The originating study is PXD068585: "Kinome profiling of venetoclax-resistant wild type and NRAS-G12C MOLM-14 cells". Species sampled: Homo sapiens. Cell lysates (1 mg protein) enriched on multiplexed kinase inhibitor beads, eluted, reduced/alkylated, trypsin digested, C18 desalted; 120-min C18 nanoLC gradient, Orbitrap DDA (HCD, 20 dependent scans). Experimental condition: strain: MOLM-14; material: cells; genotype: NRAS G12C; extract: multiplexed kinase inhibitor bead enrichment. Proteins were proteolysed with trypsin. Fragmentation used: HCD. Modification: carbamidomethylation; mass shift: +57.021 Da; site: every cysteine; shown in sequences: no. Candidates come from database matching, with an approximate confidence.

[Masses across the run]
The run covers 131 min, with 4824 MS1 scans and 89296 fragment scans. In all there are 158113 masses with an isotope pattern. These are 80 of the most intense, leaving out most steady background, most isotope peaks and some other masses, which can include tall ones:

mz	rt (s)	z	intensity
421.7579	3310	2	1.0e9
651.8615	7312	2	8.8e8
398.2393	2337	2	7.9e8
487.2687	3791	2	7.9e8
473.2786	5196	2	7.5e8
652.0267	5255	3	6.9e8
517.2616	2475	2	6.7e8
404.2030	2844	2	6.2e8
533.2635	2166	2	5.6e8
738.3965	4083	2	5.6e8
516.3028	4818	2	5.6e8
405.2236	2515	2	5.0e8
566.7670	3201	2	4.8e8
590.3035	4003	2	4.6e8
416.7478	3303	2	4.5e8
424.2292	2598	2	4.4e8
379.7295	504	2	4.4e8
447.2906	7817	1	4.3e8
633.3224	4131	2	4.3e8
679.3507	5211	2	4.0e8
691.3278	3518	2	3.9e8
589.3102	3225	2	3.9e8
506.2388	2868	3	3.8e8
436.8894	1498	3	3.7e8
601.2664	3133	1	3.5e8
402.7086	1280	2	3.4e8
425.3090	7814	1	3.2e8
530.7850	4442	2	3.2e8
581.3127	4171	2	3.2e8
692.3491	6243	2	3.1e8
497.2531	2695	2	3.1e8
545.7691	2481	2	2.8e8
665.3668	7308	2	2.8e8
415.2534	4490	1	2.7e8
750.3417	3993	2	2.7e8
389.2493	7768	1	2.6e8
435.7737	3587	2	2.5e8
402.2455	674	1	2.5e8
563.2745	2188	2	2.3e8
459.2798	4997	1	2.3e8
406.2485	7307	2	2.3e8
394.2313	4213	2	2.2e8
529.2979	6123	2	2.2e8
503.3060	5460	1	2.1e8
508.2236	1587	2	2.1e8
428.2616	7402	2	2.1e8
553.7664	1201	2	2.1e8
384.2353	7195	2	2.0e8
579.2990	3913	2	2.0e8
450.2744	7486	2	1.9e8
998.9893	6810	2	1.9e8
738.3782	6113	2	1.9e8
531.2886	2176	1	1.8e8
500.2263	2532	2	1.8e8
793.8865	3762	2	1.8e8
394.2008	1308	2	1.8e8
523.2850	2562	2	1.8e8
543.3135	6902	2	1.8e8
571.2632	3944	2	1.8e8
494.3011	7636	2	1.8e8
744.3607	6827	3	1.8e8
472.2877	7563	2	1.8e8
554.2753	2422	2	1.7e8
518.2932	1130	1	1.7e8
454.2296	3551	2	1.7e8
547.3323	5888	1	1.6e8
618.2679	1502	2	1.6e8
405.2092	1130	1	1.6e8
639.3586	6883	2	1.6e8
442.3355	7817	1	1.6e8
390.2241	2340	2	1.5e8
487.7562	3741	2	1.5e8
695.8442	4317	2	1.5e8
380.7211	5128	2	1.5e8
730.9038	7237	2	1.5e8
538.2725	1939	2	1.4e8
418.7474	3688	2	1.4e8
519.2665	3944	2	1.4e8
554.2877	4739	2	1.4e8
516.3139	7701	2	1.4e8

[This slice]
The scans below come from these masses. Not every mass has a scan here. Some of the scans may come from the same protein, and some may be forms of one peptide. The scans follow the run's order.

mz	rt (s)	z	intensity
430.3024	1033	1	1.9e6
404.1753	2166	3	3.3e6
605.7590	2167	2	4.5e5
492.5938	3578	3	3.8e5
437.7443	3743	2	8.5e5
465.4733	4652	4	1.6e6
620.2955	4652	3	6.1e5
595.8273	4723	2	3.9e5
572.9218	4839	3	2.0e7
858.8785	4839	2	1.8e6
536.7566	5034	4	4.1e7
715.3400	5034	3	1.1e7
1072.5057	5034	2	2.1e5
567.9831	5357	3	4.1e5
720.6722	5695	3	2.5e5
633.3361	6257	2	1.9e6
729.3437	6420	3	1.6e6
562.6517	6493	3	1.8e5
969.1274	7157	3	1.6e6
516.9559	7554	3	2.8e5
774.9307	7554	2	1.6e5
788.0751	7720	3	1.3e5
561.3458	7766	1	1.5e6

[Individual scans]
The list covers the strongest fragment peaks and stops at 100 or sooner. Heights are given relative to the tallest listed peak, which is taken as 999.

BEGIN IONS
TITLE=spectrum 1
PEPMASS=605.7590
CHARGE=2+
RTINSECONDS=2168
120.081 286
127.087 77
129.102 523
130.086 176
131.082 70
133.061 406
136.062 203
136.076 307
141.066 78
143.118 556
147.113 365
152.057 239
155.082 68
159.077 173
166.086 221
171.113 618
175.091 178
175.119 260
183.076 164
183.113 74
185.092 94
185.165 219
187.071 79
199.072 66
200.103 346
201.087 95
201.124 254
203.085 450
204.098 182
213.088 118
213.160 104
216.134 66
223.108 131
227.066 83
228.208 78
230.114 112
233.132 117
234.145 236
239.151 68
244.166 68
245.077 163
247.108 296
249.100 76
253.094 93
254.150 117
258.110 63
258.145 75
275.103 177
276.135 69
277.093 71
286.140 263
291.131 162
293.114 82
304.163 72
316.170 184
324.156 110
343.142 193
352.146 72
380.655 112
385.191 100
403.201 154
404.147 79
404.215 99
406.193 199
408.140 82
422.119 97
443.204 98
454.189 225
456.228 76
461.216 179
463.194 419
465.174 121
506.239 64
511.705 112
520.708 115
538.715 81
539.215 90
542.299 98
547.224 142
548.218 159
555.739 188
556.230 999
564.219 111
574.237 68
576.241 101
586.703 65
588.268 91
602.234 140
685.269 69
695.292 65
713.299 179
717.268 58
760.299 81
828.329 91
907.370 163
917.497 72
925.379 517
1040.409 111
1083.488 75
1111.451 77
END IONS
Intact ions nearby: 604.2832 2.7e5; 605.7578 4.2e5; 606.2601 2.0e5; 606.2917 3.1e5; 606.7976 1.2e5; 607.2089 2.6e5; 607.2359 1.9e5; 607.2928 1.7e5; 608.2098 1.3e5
Best hit: VADPDHDHTGF (99%)
From: Mitogen-activated protein kinase 1 (MAPK1, P28482)
Marked peaks: y1 = 166.086, y2 = 223.108, y3 = 324.156, y4 = 461.216, y5 = 576.241, y6 = 713.299, y7 = 828.329, y8 = 925.379, y8(2+) = 463.194, y9 = 1040.409, y9(2+) = 520.708, y10 = 1111.451, y10(2+) = 556.230, b2 = 171.113, b3 = 286.140, y4-18 = 443.204, y6-18 = 695.292, y8-18 = 907.370, y8-18(2+) = 454.189, y9-18(2+) = 511.705, y10-18(2+) = 547.224, a2 = 143.118, a3 = 258.145, int. DPDH = 465.174, int. PDHDH = 602.234, F immonium = 120.081

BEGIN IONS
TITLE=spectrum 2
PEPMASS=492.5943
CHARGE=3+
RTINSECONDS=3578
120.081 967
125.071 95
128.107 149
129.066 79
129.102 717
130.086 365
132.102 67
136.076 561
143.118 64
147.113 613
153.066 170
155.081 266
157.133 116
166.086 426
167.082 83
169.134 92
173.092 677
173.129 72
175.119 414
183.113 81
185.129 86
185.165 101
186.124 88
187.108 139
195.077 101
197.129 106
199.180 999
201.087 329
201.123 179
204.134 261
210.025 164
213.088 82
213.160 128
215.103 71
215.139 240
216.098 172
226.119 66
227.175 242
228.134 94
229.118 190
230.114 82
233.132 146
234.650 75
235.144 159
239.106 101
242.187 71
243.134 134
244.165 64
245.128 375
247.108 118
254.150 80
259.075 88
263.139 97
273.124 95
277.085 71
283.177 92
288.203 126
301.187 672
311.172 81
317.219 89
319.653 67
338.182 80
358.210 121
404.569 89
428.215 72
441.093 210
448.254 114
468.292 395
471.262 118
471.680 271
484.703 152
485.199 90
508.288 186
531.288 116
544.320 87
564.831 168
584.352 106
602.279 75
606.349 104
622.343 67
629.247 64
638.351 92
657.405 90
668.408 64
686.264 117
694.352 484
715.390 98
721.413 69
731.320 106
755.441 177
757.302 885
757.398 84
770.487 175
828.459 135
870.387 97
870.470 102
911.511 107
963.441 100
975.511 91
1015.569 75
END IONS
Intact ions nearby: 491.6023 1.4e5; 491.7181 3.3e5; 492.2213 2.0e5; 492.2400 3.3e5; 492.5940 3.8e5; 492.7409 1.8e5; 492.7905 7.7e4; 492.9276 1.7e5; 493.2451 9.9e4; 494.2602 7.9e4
Best hit: AEM(+15.99)LSNRPIFPGK (99%)
From: Mitogen-activated protein kinase 1 (MAPK1, P28482) (or a close relative)
Marked peaks: y1 = 147.113, y2 = 204.134, y3 = 301.187, y4 = 448.254, y9 = 1015.569, y9(2+) = 508.288, y10(2+) = 564.831, y11(2+) = 638.351, b2 = 201.087, y1-18 = 129.102, y1-17 = 130.086, y2-18 = 186.124, y2-17 = 187.108, y3-18 = 283.177, y8-17 = 911.511, y11-64(2+) = 606.349, y12-17(2+) = 694.352, a2 = 173.092, precursor-64(3+) = 471.262, int. PIF = 358.210, F immonium = 120.081

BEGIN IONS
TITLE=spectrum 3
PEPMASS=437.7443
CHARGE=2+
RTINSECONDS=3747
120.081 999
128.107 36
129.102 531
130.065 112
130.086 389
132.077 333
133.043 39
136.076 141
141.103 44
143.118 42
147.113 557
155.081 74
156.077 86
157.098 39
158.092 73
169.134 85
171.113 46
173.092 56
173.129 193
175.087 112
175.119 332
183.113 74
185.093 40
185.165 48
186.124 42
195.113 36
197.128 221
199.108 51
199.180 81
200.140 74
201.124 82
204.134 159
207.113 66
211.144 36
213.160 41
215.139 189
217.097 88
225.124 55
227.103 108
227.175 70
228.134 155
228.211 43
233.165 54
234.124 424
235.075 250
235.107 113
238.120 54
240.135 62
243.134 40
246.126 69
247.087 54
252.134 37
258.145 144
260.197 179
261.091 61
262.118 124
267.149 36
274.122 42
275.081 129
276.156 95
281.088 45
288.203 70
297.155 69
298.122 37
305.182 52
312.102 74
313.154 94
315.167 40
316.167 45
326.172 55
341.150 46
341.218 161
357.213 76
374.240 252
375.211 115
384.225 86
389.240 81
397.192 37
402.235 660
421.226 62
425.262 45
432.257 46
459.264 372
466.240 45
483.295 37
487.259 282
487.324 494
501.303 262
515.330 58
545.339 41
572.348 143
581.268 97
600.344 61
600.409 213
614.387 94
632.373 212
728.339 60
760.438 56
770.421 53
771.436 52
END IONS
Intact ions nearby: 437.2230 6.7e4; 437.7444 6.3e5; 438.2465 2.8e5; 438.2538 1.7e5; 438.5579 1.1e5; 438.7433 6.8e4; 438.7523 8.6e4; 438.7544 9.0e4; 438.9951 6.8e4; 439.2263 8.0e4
Best hit: NCIINLK (99%)
From: Mitogen-activated protein kinase 1 (MAPK1, P28482)
Marked peaks: y1 = 147.113, y2 = 260.197, y3 = 374.240, y4 = 487.324, y5 = 600.409, y6 = 760.438, b2 = 275.081, y1-18 = 129.102, y1-17 = 130.086, y3-17 = 357.213, a2 = 247.087, C(cam) immonium = 133.043

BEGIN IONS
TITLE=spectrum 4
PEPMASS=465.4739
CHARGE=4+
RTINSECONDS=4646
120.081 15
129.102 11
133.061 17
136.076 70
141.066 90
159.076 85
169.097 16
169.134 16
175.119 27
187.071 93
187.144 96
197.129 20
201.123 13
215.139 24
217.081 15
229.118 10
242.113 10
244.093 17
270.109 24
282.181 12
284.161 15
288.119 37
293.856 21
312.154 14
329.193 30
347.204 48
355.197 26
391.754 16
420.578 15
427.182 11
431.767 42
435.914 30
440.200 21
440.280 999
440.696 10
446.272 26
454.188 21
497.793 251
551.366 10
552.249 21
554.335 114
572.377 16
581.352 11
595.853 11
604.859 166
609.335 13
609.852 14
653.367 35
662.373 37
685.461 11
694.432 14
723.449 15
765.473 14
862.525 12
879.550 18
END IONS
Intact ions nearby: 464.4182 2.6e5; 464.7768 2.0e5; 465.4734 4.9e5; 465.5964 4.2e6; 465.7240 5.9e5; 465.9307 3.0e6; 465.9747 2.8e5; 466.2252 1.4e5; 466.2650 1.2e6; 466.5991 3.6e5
Best hit: PDHDHTGFLTEYVATR (90%)
From: Mitogen-activated protein kinase 1 (MAPK1, P28482)
Marked peaks: y1 = 175.119, y3 = 347.204, y4 = 446.272, y5 = 609.335, b8(2+) = 454.188, y3-18 = 329.193, b10-18(2+) = 552.249, F immonium = 120.081, Y immonium = 136.076

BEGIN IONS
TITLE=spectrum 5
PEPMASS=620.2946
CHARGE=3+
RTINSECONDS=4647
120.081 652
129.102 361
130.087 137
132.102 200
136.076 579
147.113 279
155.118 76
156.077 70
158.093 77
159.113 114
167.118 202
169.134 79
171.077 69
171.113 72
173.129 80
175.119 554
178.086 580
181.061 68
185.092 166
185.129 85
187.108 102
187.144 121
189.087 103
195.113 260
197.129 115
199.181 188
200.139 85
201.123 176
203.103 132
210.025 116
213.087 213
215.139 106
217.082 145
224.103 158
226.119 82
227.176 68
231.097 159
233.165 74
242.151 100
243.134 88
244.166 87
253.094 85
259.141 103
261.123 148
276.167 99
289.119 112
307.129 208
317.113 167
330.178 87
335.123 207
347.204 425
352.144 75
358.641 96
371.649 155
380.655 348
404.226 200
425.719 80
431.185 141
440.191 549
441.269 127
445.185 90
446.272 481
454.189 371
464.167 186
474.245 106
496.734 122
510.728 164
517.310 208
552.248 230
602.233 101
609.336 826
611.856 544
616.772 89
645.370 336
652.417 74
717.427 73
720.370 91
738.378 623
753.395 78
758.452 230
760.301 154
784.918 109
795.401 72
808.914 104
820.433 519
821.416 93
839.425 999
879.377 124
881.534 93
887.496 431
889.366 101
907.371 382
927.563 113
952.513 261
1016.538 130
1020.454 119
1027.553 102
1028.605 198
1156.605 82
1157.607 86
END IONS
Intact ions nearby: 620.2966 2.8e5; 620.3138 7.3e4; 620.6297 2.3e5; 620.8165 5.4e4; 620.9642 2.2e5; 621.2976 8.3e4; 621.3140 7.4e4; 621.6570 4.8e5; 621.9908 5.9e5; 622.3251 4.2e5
The same neutral mass as scan 4, in a different charge state and at about the same time. Shared peaks include scan 4's b8(2+), y1, y3, y4 and y5.
Best hit: PDHDHTGFLTEYVATR (99%)
From: Mitogen-activated protein kinase 1 (MAPK1, P28482)
Marked peaks: y1 = 175.119, y2 = 276.167, y3 = 347.204, y4 = 446.272, y5 = 609.336, y6 = 738.378, y7 = 839.425, y8 = 952.513, y10 = 1156.605, b2 = 213.087, b5 = 602.233, b6(2+) = 352.144, b7 = 760.301, b7(2+) = 380.655, b8 = 907.371, b8(2+) = 454.189, b9 = 1020.454, b9(2+) = 510.728, y1-17 = 158.093, y2-17 = 259.141, y3-17 = 330.178, y6-18 = 720.370, y7-18 = 821.416, b7-18(2+) = 371.649, b8-18 = 889.366, b8-18(2+) = 445.185, b10-18(2+) = 552.248, b11-18(2+) = 616.772, a2 = 185.092, a8 = 879.377, int. VA = 171.113, int. LT-28 = 187.144, int. LT-18 = 197.129, int. TE-28 = 203.103, int. LT = 215.139, int. TE = 231.097, int. DH = 253.094, F immonium = 120.081, Y immonium = 136.076, y10 isotope = 1157.607

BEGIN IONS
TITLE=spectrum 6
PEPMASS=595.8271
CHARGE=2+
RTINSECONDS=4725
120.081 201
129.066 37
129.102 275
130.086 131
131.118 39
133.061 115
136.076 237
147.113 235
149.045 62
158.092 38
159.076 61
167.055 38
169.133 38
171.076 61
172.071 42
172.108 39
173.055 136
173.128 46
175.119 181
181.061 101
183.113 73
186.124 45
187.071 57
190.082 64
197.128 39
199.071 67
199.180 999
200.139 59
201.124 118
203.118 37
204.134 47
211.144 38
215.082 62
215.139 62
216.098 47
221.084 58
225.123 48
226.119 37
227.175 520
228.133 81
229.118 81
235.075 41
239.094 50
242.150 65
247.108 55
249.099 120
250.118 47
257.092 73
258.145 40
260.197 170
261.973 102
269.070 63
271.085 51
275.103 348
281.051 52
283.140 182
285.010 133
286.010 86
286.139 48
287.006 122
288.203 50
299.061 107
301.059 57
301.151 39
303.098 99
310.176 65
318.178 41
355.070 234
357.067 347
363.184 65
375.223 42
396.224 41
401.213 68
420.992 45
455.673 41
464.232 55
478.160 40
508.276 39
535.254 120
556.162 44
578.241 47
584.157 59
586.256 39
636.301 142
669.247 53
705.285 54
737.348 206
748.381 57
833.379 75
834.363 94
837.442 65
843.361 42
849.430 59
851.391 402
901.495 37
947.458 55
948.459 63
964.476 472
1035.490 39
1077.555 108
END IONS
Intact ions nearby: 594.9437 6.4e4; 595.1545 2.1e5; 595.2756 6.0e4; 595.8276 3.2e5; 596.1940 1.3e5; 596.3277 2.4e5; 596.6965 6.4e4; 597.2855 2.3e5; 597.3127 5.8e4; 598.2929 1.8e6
Best hit: LLLNTTCDLK (50%); alternatively LLINTTCDLK (50%)
From: Mitogen-activated protein kinase 1 (MAPK1, P28482) (or a close relative)
Marked peaks (top candidate): y1 = 147.113, y2 = 260.197, y3 = 375.223, y4 = 535.254, y5 = 636.301, y6 = 737.348, y7 = 851.391, y8 = 964.476, y9 = 1077.555, b2 = 227.175, y1-18 = 129.102, y1-17 = 130.086, y7-18 = 833.379, y7-17 = 834.363, a2 = 199.180, int. TTCD = 478.160

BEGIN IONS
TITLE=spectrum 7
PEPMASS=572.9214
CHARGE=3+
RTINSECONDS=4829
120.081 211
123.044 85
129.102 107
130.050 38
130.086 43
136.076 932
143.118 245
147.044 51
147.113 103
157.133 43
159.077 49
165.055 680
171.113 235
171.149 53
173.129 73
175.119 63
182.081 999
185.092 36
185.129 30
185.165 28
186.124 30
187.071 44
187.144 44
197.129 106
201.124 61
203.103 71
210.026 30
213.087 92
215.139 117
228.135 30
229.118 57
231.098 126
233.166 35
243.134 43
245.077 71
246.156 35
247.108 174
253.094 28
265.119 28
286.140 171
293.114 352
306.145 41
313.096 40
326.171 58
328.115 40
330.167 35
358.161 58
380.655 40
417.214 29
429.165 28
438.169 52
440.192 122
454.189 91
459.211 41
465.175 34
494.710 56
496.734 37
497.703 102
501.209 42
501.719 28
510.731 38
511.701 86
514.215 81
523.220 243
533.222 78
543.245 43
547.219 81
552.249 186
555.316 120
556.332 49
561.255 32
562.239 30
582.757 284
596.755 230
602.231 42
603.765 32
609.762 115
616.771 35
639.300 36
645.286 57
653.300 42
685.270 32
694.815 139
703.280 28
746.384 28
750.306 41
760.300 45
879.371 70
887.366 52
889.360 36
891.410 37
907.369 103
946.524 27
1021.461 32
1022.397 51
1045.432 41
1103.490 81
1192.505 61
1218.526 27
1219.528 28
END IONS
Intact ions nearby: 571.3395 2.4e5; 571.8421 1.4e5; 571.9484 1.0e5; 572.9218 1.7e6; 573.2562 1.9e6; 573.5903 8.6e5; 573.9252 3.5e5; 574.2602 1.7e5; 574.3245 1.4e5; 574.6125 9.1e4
Compared with scan 1, the neutral mass is about 506.24 Da heavier. Shared peaks include that scan's b2 and b3. Shifted by that mass: scan 1's y6 to 1219.528 (y10 here).
Best hit: VADPDHDHTGFLTEY (99%)
From: Mitogen-activated protein kinase 1 (MAPK1, P28482)
Marked peaks: y1 = 182.081, y10 = 1219.528, b2 = 171.113, b3 = 286.140, b7 = 750.306, b8 = 887.366, b9(2+) = 494.710, b10 = 1045.432, b10(2+) = 523.220, b11 = 1192.505, b11(2+) = 596.755, b12(2+) = 653.300, y2-18 = 293.114, b10-18(2+) = 514.215, b13-18(2+) = 694.815, a2 = 143.118, int. TG = 159.077, int. DP-28 = 185.092, int. AD = 187.071, int. LT-28 = 187.144, int. LT-18 = 197.129, int. TE-28 = 203.103, int. DP = 213.087, int. LT = 215.139, int. TE = 231.098, int. DH = 253.094, int. TGF = 306.145, int. DPD = 328.115, int. DPDH = 465.175, int. PDHDH = 602.231, int. PDHDHT = 703.280, F immonium = 120.081, Y immonium = 136.076

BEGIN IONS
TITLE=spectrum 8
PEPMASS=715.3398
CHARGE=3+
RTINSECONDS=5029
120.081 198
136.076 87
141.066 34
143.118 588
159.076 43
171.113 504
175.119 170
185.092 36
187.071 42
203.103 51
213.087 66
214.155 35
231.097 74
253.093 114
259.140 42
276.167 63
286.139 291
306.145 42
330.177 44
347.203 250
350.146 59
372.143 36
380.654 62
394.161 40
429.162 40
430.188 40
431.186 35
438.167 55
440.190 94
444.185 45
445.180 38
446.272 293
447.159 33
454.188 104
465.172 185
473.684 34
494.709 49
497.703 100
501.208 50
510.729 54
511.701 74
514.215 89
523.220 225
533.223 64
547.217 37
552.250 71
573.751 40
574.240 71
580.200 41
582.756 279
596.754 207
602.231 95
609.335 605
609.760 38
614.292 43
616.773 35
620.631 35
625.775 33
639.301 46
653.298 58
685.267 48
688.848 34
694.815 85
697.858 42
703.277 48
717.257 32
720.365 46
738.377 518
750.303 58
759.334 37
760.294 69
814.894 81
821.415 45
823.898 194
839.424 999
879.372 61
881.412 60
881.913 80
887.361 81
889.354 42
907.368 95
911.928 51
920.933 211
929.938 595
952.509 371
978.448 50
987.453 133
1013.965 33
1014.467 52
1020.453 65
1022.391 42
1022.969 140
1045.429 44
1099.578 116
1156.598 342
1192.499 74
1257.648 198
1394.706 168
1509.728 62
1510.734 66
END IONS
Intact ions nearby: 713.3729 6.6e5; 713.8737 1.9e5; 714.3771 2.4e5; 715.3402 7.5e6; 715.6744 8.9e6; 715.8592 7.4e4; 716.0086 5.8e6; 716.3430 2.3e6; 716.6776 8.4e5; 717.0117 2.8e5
Relative to scan 4, the neutral mass is about 285.13 Da heavier. Recurring here: that scan's y1, y3, y4 and y5. Moved by the same mass, divided by the ion's charge: scan 4's b8(2+) to 596.754 (b11(2+) here).
Best hit: VADPDHDHTGFLTEYVATR (99%)
From: Mitogen-activated protein kinase 1 (MAPK1, P28482)
Marked peaks: y1 = 175.119, y2 = 276.167, y3 = 347.203, y4 = 446.272, y5 = 609.335, y6 = 738.377, y7 = 839.424, y8 = 952.509, y9 = 1099.578, y10 = 1156.598, y11 = 1257.648, y12 = 1394.706, y12(2+) = 697.858, y13 = 1509.728, y14(2+) = 823.898, y15(2+) = 881.412, y16(2+) = 929.938, y17(2+) = 987.453, y18(2+) = 1022.969, b2 = 171.113, b3 = 286.139, b7 = 750.303, b8 = 887.361, b8(2+) = 444.185, b9(2+) = 494.709, b10 = 1045.429, b10(2+) = 523.220, b11 = 1192.499, b11(2+) = 596.754, b12(2+) = 653.298, y2-17 = 259.140, y3-17 = 330.177, y6-18 = 720.365, y7-18 = 821.415, y12-18(2+) = 688.848, y14-18(2+) = 814.894, y16-18(2+) = 920.933, y17-18(2+) = 978.448, y18-18(2+) = 1013.965, b10-18(2+) = 514.215, b13-18(2+) = 694.815, b14-18(2+) = 759.334, a2 = 143.118, int. TG-18 = 141.066, int. TG = 159.076, int. DP-28 = 185.092, int. AD = 187.071, int. TE-28 = 203.103, int. DP = 213.087, int. TE = 231.097, int. DH = 253.093, int. TGF = 306.145, int. PDH = 350.146, int. TEY = 394.161, int. DPDH = 465.172, int. PDHDH = 602.231, int. PDHDHT = 703.277, F immonium = 120.081, Y immonium = 136.076, y15(2+) isotope = 881.913, y18-18(2+) isotope = 1014.467, y13 isotope = 1510.734

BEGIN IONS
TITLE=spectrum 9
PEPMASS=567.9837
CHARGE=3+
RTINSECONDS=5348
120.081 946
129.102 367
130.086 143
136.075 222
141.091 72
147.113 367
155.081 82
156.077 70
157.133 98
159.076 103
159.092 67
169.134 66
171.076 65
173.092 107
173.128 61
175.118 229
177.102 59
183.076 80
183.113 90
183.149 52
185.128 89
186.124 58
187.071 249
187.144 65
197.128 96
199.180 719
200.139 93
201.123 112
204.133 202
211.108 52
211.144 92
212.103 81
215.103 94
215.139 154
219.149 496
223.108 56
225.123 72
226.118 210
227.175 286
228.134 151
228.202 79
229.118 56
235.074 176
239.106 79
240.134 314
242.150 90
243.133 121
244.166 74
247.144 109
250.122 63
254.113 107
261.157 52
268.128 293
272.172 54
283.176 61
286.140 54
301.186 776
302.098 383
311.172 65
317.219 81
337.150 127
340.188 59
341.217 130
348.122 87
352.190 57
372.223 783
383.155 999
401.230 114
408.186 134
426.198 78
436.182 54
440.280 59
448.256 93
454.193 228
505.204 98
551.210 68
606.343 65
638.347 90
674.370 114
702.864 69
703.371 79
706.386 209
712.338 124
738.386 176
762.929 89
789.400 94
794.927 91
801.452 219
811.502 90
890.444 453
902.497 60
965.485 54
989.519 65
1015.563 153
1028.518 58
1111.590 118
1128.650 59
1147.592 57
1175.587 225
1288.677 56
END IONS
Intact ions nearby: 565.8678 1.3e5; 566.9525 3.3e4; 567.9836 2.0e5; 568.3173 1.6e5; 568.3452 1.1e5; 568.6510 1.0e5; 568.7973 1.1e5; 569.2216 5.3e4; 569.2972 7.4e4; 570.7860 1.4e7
Compared with scan 2, the neutral mass is about 226.17 Da heavier. Shared peaks include scan 2's y1, y2, y3, y4, y9 and y11(2+).
Best hit: ILAEM(+15.99)LSNRPIFPGK (99%)
From: Mitogen-activated protein kinase 1 (MAPK1, P28482) (or a close relative)
Marked peaks: y1 = 147.113, y2 = 204.133, y3 = 301.186, y4 = 448.256, y9 = 1015.563, y10 = 1128.650, y11(2+) = 638.347, y12(2+) = 702.864, y13(2+) = 738.386, y14(2+) = 794.927, b2 = 227.175, y1-18 = 129.102, y1-17 = 130.086, y2-18 = 186.124, y3-18 = 283.176, y11-64(2+) = 606.343, y13-64(2+) = 706.386, y14-64(2+) = 762.929, a2 = 199.180, int. AEM(+15.99) = 348.122, F immonium = 120.081, y12(2+) isotope = 703.371

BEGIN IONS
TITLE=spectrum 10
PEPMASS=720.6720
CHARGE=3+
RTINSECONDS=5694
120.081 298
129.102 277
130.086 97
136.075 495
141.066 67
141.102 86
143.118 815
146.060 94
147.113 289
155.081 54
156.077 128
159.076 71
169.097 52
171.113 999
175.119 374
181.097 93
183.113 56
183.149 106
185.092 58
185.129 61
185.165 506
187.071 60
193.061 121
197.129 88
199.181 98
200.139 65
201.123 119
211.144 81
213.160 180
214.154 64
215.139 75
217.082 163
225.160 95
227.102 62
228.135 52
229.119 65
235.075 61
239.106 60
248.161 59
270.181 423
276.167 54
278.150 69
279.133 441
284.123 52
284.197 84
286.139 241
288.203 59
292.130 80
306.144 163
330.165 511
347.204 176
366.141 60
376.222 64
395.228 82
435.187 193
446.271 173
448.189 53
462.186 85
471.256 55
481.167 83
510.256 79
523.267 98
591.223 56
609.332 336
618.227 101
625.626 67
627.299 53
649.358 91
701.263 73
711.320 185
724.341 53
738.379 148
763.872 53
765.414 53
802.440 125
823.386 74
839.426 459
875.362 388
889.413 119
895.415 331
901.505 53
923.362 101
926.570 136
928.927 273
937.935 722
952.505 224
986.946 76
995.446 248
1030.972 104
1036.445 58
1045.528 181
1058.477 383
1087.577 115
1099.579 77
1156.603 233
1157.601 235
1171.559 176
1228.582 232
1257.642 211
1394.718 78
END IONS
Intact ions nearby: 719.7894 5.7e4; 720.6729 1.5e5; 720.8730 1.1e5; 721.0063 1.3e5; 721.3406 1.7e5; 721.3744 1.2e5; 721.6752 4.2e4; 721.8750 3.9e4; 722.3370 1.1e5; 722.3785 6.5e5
Best hit: VADPDH(+15.99)DHTGFLTEYVATR (40%); alternatively VADPDHDH(+15.99)TGFLTEYVATR (30%)
From: Mitogen-activated protein kinase 1 (MAPK1, P28482), if the peptide is right
Marked peaks (top candidate): y1 = 175.119, y2 = 276.167, y3 = 347.204, y4 = 446.271, y5 = 609.332, y6 = 738.379, y7 = 839.426, y8 = 952.505, y9 = 1099.579, y10 = 1156.603, y11 = 1257.642, y12 = 1394.718, y15(2+) = 889.413, y16(2+) = 937.935, y16(3+) = 625.626, y17(2+) = 995.446, y18(2+) = 1030.972, b2 = 171.113, b3 = 286.139, y14-17(2+) = 823.386, y16-18(2+) = 928.927, y17-17(2+) = 986.946, a2 = 143.118, int. TG-18 = 141.066, int. TG = 159.076, int. AD = 187.071, int. LT-18 = 197.129, int. LT = 215.139, int. ADP = 284.123, int. TGF = 306.144, int. PDH(+15.99) = 366.141, int. DPDH(+15.99) = 481.167, int. PDH(+15.99)DH = 618.227, F immonium = 120.081, Y immonium = 136.075, y10 isotope = 1157.601

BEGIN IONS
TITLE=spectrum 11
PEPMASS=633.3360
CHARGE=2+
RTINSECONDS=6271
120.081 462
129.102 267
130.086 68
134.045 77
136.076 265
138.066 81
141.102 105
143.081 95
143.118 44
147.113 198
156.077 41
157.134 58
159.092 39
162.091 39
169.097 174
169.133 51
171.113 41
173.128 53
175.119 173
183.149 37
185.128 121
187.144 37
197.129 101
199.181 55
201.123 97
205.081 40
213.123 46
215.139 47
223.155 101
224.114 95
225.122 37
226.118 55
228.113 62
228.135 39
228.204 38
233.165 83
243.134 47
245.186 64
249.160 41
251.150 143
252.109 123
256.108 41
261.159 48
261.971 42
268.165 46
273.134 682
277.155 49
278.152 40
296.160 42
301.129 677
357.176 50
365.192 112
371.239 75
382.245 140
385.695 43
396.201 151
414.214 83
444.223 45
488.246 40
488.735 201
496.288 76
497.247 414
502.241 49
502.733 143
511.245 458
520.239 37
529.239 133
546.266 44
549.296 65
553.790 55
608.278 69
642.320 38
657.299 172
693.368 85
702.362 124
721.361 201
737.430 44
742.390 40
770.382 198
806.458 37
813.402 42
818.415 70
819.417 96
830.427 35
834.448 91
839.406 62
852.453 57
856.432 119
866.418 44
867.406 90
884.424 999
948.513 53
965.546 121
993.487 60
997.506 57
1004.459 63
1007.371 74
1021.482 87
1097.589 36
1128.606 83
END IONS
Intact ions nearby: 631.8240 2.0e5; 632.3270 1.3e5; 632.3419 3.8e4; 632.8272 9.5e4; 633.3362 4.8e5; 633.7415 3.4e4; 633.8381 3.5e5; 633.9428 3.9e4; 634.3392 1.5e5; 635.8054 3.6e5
Best hit: HYLDQLNHIL (99%)
From: Mitogen-activated protein kinase 1 (MAPK1, P28482) (or a close relative)
Marked peaks: y2 = 245.186, y3 = 382.245, y4 = 496.288, y6 = 737.430, y7 = 852.453, y8 = 965.546, y9 = 1128.606, b2 = 301.129, b3 = 414.214, b4 = 529.239, b5 = 657.299, b6 = 770.382, b6(2+) = 385.695, b7 = 884.424, b8 = 1021.482, b8(2+) = 511.245, y7-18 = 834.448, y8-17 = 948.513, b3-18 = 396.201, b7-18 = 866.418, b7-17 = 867.406, b8-17 = 1004.459, b8-18(2+) = 502.241, b8-17(2+) = 502.733, a2 = 273.134, a6 = 742.390, a7 = 856.432, a8 = 993.487, int. HI-28 = 223.155, int. NH-28 = 224.114, int. LN = 228.135, int. YL-28 = 249.160, int. HI = 251.150, int. NH = 252.109, int. YL = 277.155, int. LDQ = 357.176, int. LNH = 365.192, int. YLDQ = 520.239, Y immonium = 136.076

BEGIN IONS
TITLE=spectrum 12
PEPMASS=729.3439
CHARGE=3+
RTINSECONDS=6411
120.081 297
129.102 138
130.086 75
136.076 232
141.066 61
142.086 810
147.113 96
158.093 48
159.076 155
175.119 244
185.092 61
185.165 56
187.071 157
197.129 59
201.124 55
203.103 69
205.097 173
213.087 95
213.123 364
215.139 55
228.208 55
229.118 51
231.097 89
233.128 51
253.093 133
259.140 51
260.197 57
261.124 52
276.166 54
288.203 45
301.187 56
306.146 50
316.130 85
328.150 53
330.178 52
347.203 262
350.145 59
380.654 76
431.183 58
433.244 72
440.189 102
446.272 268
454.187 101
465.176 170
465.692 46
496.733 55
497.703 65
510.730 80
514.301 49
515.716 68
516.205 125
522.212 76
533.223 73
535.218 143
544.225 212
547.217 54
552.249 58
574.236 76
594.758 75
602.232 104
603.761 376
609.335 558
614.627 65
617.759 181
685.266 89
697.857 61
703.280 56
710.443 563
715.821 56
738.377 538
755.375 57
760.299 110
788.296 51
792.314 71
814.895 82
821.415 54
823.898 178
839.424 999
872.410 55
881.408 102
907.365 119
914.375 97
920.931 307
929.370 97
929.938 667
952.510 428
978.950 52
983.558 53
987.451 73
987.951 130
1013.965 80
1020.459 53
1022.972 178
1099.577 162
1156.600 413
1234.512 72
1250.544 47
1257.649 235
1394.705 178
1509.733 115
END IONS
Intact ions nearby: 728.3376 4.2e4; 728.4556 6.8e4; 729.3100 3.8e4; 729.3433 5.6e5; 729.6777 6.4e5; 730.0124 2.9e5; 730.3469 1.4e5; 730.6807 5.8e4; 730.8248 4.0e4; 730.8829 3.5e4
Compared with scan 8, the neutral mass is about 42.01 Da heavier. Recurring here: scan 8's y12, y12(2+), y13, y14(2+), y15(2+), y16(2+), y17(2+) and y18(2+). Shifted by that mass, divided by the ion's charge: that scan's b2 to 213.123, b3 to 328.150, b7 to 792.314, b8 to 929.370, b9(2+) to 515.716.
Best hit: (+42.01)-VADPDHDHTGFLTEYVATR (85%)
From: Mitogen-activated protein kinase 1 (MAPK1, P28482)
Marked peaks: y1 = 175.119, y2 = 276.166, y3 = 347.203, y4 = 446.272, y5 = 609.335, y6 = 738.377, y7 = 839.424, y8 = 952.510, y9 = 1099.577, y10 = 1156.600, y11 = 1257.649, y12 = 1394.705, y12(2+) = 697.857, y13 = 1509.733, y13(2+) = 755.375, y14(2+) = 823.898, y15(2+) = 881.408, y16(2+) = 929.938, y17(2+) = 987.451, y18(2+) = 1022.972, b1 = 142.086, b2 = 213.123, b3 = 328.150, b7 = 792.314, b8 = 929.370, b9(2+) = 515.716, b10(2+) = 544.225, b11 = 1234.512, b11(2+) = 617.759, y1-17 = 158.093, y2-17 = 259.140, y3-17 = 330.178, y7-18 = 821.415, y14-18(2+) = 814.895, y15-18(2+) = 872.410, y16-18(2+) = 920.931, y18-18(2+) = 1013.965, b10-18(2+) = 535.218, b13-18(2+) = 715.821, int. TG-18 = 141.066, int. TG = 159.076, int. DP-28 = 185.092, int. AD = 187.071, int. LT-18 = 197.129, int. TE-28 = 203.103, int. GF = 205.097, int. DP = 213.087, int. LT = 215.139, int. TE = 231.097, int. DH = 253.093, int. TGF = 306.146, int. PDH = 350.145, int. DPDH = 465.176, int. PDHDH = 602.232, int. PDHDHT = 703.280, F immonium = 120.081, Y immonium = 136.076, y17(2+) isotope = 987.951

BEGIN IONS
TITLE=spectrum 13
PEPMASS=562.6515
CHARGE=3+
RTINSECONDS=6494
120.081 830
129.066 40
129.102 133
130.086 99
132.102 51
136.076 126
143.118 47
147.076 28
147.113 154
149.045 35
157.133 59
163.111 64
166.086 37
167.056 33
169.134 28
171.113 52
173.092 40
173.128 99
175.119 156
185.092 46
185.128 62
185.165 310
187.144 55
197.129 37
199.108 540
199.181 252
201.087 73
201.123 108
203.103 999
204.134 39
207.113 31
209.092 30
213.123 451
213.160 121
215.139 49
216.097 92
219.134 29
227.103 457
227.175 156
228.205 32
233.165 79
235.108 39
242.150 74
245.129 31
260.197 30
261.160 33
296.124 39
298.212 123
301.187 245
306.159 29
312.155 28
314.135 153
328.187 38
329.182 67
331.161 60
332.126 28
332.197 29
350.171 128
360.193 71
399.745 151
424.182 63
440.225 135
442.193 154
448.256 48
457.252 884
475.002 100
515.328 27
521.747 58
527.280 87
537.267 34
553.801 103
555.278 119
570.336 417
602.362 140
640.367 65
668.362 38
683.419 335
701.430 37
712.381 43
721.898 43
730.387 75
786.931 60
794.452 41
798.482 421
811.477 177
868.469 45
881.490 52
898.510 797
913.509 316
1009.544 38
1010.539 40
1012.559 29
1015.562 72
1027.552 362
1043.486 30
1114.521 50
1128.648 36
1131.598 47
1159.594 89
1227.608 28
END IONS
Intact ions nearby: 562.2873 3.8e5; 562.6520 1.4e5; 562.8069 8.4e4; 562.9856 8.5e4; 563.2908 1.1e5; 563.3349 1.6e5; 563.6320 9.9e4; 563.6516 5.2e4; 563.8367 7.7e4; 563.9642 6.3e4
Relative to scan 9, this peptide measures about 16.00 Da lighter. Shared peaks include scan 9's b2, y1, y2, y3, y4, y9 and y10. Shifted by that mass, divided by the ion's charge: scan 9's y13(2+) to 730.387, y14(2+) to 786.931.
Best hit: ILAEMLSNRPIFPGK (95%)
From: Mitogen-activated protein kinase 1 (MAPK1, P28482) (or a close relative)
Marked peaks: y1 = 147.113, y2 = 204.134, y3 = 301.187, y4 = 448.256, y9 = 1015.562, y10 = 1128.648, y13(2+) = 730.387, y14(2+) = 786.931, b2 = 227.175, b3 = 298.212, y1-18 = 129.102, y1-17 = 130.086, b9-18 = 1010.539, a2 = 199.181, F immonium = 120.081

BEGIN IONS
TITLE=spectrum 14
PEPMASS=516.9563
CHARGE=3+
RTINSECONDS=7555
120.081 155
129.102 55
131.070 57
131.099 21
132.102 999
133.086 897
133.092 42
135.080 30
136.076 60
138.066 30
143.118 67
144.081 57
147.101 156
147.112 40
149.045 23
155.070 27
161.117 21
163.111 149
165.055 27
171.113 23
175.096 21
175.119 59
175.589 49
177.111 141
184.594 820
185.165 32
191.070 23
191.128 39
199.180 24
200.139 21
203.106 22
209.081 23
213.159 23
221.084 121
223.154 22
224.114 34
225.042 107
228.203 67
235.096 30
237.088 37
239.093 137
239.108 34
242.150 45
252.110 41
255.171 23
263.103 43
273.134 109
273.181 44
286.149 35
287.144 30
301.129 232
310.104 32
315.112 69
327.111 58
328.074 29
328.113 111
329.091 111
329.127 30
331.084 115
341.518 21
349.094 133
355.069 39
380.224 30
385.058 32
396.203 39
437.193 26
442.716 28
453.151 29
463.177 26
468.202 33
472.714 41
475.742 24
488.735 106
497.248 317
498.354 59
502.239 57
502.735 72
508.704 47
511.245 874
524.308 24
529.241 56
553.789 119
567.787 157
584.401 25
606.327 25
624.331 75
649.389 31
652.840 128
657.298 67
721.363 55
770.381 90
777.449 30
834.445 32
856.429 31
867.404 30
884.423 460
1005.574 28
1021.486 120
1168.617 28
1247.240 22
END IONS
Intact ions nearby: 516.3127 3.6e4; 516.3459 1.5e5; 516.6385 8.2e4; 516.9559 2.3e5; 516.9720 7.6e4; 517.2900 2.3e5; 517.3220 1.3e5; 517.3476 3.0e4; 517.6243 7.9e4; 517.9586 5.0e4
Relative to scan 11, the neutral mass is about 283.19 Da heavier. Shared peaks include scan 11's b2, b4, b5, b6, b7, b8 and b8(2+).
Best hit: HYLDQLNHILGIL (99%)
From: Mitogen-activated protein kinase 1 (MAPK1, P28482) (or a close relative)
Marked peaks: y1 = 132.102, b2 = 301.129, b4 = 529.241, b5 = 657.298, b6 = 770.381, b7 = 884.423, b7(2+) = 442.716, b8 = 1021.486, b8(2+) = 511.245, b9(2+) = 567.787, b10(2+) = 624.331, b11(2+) = 652.840, b3-18 = 396.203, b7-17 = 867.404, b8-18(2+) = 502.239, b8-17(2+) = 502.735, a2 = 273.134, a7 = 856.429, Y immonium = 136.076

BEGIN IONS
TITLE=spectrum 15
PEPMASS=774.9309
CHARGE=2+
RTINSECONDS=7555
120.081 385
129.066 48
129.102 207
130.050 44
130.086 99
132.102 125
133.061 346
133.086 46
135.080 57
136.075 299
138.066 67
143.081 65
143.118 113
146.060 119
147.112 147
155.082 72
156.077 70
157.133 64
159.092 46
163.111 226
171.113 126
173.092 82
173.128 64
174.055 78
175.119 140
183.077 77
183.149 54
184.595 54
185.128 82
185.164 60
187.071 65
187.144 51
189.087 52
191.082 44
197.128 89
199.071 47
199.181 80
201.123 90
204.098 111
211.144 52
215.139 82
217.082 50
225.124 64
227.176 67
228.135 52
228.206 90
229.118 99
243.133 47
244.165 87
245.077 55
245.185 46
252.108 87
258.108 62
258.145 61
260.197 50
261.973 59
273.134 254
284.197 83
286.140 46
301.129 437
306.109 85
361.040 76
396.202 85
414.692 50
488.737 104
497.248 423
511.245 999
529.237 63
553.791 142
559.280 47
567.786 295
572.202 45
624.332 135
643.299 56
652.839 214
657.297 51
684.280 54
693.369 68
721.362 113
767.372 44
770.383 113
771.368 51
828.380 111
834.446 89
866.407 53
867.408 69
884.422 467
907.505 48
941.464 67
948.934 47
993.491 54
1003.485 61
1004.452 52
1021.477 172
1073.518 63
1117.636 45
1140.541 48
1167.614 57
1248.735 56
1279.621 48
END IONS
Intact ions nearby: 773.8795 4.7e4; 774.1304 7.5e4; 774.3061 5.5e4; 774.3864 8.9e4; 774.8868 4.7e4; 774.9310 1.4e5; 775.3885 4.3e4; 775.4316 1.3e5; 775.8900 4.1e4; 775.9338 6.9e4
Same neutral mass as scan 14, at another charge and at about the same time. Shared peaks include that scan's b6, b7, b8, b8(2+), b9(2+), b10(2+), b11(2+) and y1.
Best hit: HYLDQLNHILGIL (99%)
From: Mitogen-activated protein kinase 1 (MAPK1, P28482) (or a close relative)
Marked peaks: y1 = 132.102, y2 = 245.185, y11 = 1248.735, b2 = 301.129, b4 = 529.237, b5 = 657.297, b6 = 770.383, b7 = 884.422, b8 = 1021.477, b8(2+) = 511.245, b9(2+) = 567.786, b10(2+) = 624.332, b11(2+) = 652.839, y2-18 = 227.176, y3-18 = 284.197, y10-18 = 1117.636, b3-18 = 396.202, b7-18 = 866.407, b7-17 = 867.408, b8-18 = 1003.485, b8-17 = 1004.452, b9-17(2+) = 559.280, a2 = 273.134, a8 = 993.491, Y immonium = 136.075

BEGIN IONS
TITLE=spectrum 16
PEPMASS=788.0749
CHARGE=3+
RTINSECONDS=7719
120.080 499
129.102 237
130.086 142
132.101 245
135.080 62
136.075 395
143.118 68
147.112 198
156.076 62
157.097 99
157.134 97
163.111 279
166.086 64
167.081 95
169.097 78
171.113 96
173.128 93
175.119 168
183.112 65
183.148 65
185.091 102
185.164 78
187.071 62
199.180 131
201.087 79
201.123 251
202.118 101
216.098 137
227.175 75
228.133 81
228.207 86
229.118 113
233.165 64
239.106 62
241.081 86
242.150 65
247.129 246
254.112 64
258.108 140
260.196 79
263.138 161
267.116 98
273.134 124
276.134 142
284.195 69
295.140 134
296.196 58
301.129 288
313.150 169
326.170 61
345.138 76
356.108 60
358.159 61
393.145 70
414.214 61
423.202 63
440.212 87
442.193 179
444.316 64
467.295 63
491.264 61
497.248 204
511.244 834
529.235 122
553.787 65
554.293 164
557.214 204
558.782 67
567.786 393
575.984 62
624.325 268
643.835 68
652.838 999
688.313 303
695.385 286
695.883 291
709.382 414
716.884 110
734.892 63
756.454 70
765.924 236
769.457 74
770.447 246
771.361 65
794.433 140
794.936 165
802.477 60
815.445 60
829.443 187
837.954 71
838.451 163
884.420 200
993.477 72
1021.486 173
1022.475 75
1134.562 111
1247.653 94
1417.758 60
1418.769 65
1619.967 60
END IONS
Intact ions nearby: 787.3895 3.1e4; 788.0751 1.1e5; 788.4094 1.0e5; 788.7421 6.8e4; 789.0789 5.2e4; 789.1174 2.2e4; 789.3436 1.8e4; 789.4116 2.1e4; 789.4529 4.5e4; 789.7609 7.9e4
Against scan 15, this peptide measures about 813.36 Da heavier. The peaks in common include scan 15's b4, b7, b8, b8(2+), b9(2+), b10(2+), b11(2+) and y1.
Best hit: HYLDQLNHILGILGSPSQEDL (99%)
From: Mitogen-activated protein kinase 1 (MAPK1, P28482) (or a close relative)
Marked peaks: y1 = 132.101, y2 = 247.129, y6 = 688.313, b2 = 301.129, b3 = 414.214, b4 = 529.235, b7 = 884.420, b8 = 1021.486, b8(2+) = 511.244, b9 = 1134.562, b9(2+) = 567.786, b10 = 1247.653, b10(2+) = 624.325, b11(2+) = 652.838, b12 = 1417.758, b12(2+) = 709.382, b13(2+) = 765.924, b14(2+) = 794.433, b15(2+) = 837.954, y2-18 = 229.118, y3-18 = 358.159, b9-18(2+) = 558.782, b11-18(2+) = 643.835, b15-17(2+) = 829.443, a2 = 273.134, int. LG-28 = 143.118, int. SP-28 = 157.097, int. SP-18 = 167.081, int. LG = 171.113, int. SP = 185.091, int. IL-28 = 199.180, int. SQ = 216.098, int. IL = 227.175, int. LN = 228.133, int. QL = 242.150, int. QE = 258.108, int. ILG = 284.195, int. PSQ-18 = 295.140, int. PSQ = 313.150, int. SQE = 345.138, int. PSQE = 442.193, int. PSQED = 557.214, Y immonium = 136.075, b14(2+) isotope = 794.936, b12 isotope = 1418.769

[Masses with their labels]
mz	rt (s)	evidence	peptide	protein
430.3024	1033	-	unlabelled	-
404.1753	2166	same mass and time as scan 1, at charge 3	VADPDHDHTGF	MAPK1
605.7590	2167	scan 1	VADPDHDHTGF	MAPK1
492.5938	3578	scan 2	AEM(+15.99)LSNRPIFPGK	MAPK1 (or a close relative)
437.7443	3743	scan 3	NCIINLK	MAPK1
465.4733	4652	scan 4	PDHDHTGFLTEYVATR	MAPK1
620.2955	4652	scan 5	PDHDHTGFLTEYVATR	MAPK1
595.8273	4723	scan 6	LLLNTTCDLK (I or L uncertain)	MAPK1 (or a close relative)
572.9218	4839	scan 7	VADPDHDHTGFLTEY	MAPK1
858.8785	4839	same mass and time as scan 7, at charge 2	VADPDHDHTGFLTEY	MAPK1
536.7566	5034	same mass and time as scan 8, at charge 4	VADPDHDHTGFLTEYVATR	MAPK1
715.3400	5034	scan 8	VADPDHDHTGFLTEYVATR	MAPK1
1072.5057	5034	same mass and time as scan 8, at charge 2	VADPDHDHTGFLTEYVATR	MAPK1
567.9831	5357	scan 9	ILAEM(+15.99)LSNRPIFPGK	MAPK1 (or a close relative)
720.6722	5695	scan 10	VADPDH(+15.99)DHTGFLTEYVATR (only a guess)	MAPK1, if the peptide is right
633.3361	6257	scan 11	HYLDQLNHIL	MAPK1 (or a close relative)
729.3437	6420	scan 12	(+42.01)-VADPDHDHTGFLTEYVATR	MAPK1
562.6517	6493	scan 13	ILAEMLSNRPIFPGK	MAPK1 (or a close relative)
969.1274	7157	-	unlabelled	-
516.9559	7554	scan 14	HYLDQLNHILGIL	MAPK1 (or a close relative)
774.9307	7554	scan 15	HYLDQLNHILGIL	MAPK1 (or a close relative)
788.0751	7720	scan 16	HYLDQLNHILGILGSPSQEDL	MAPK1 (or a close relative)
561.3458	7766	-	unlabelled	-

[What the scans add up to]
- Scans 1, 2, 3, 4, 5, 6, 7, 8, 9, 11, 12, 13, 14, 15 and 16: 11 peptides of Mitogen-activated protein kinase 1 (MAPK1, P28482). These scans cover residues 155-164, 173-191 and 217-259 of its 360 residues. 6 of the peptides could also come from a close relative. Scan 10 may belong here too.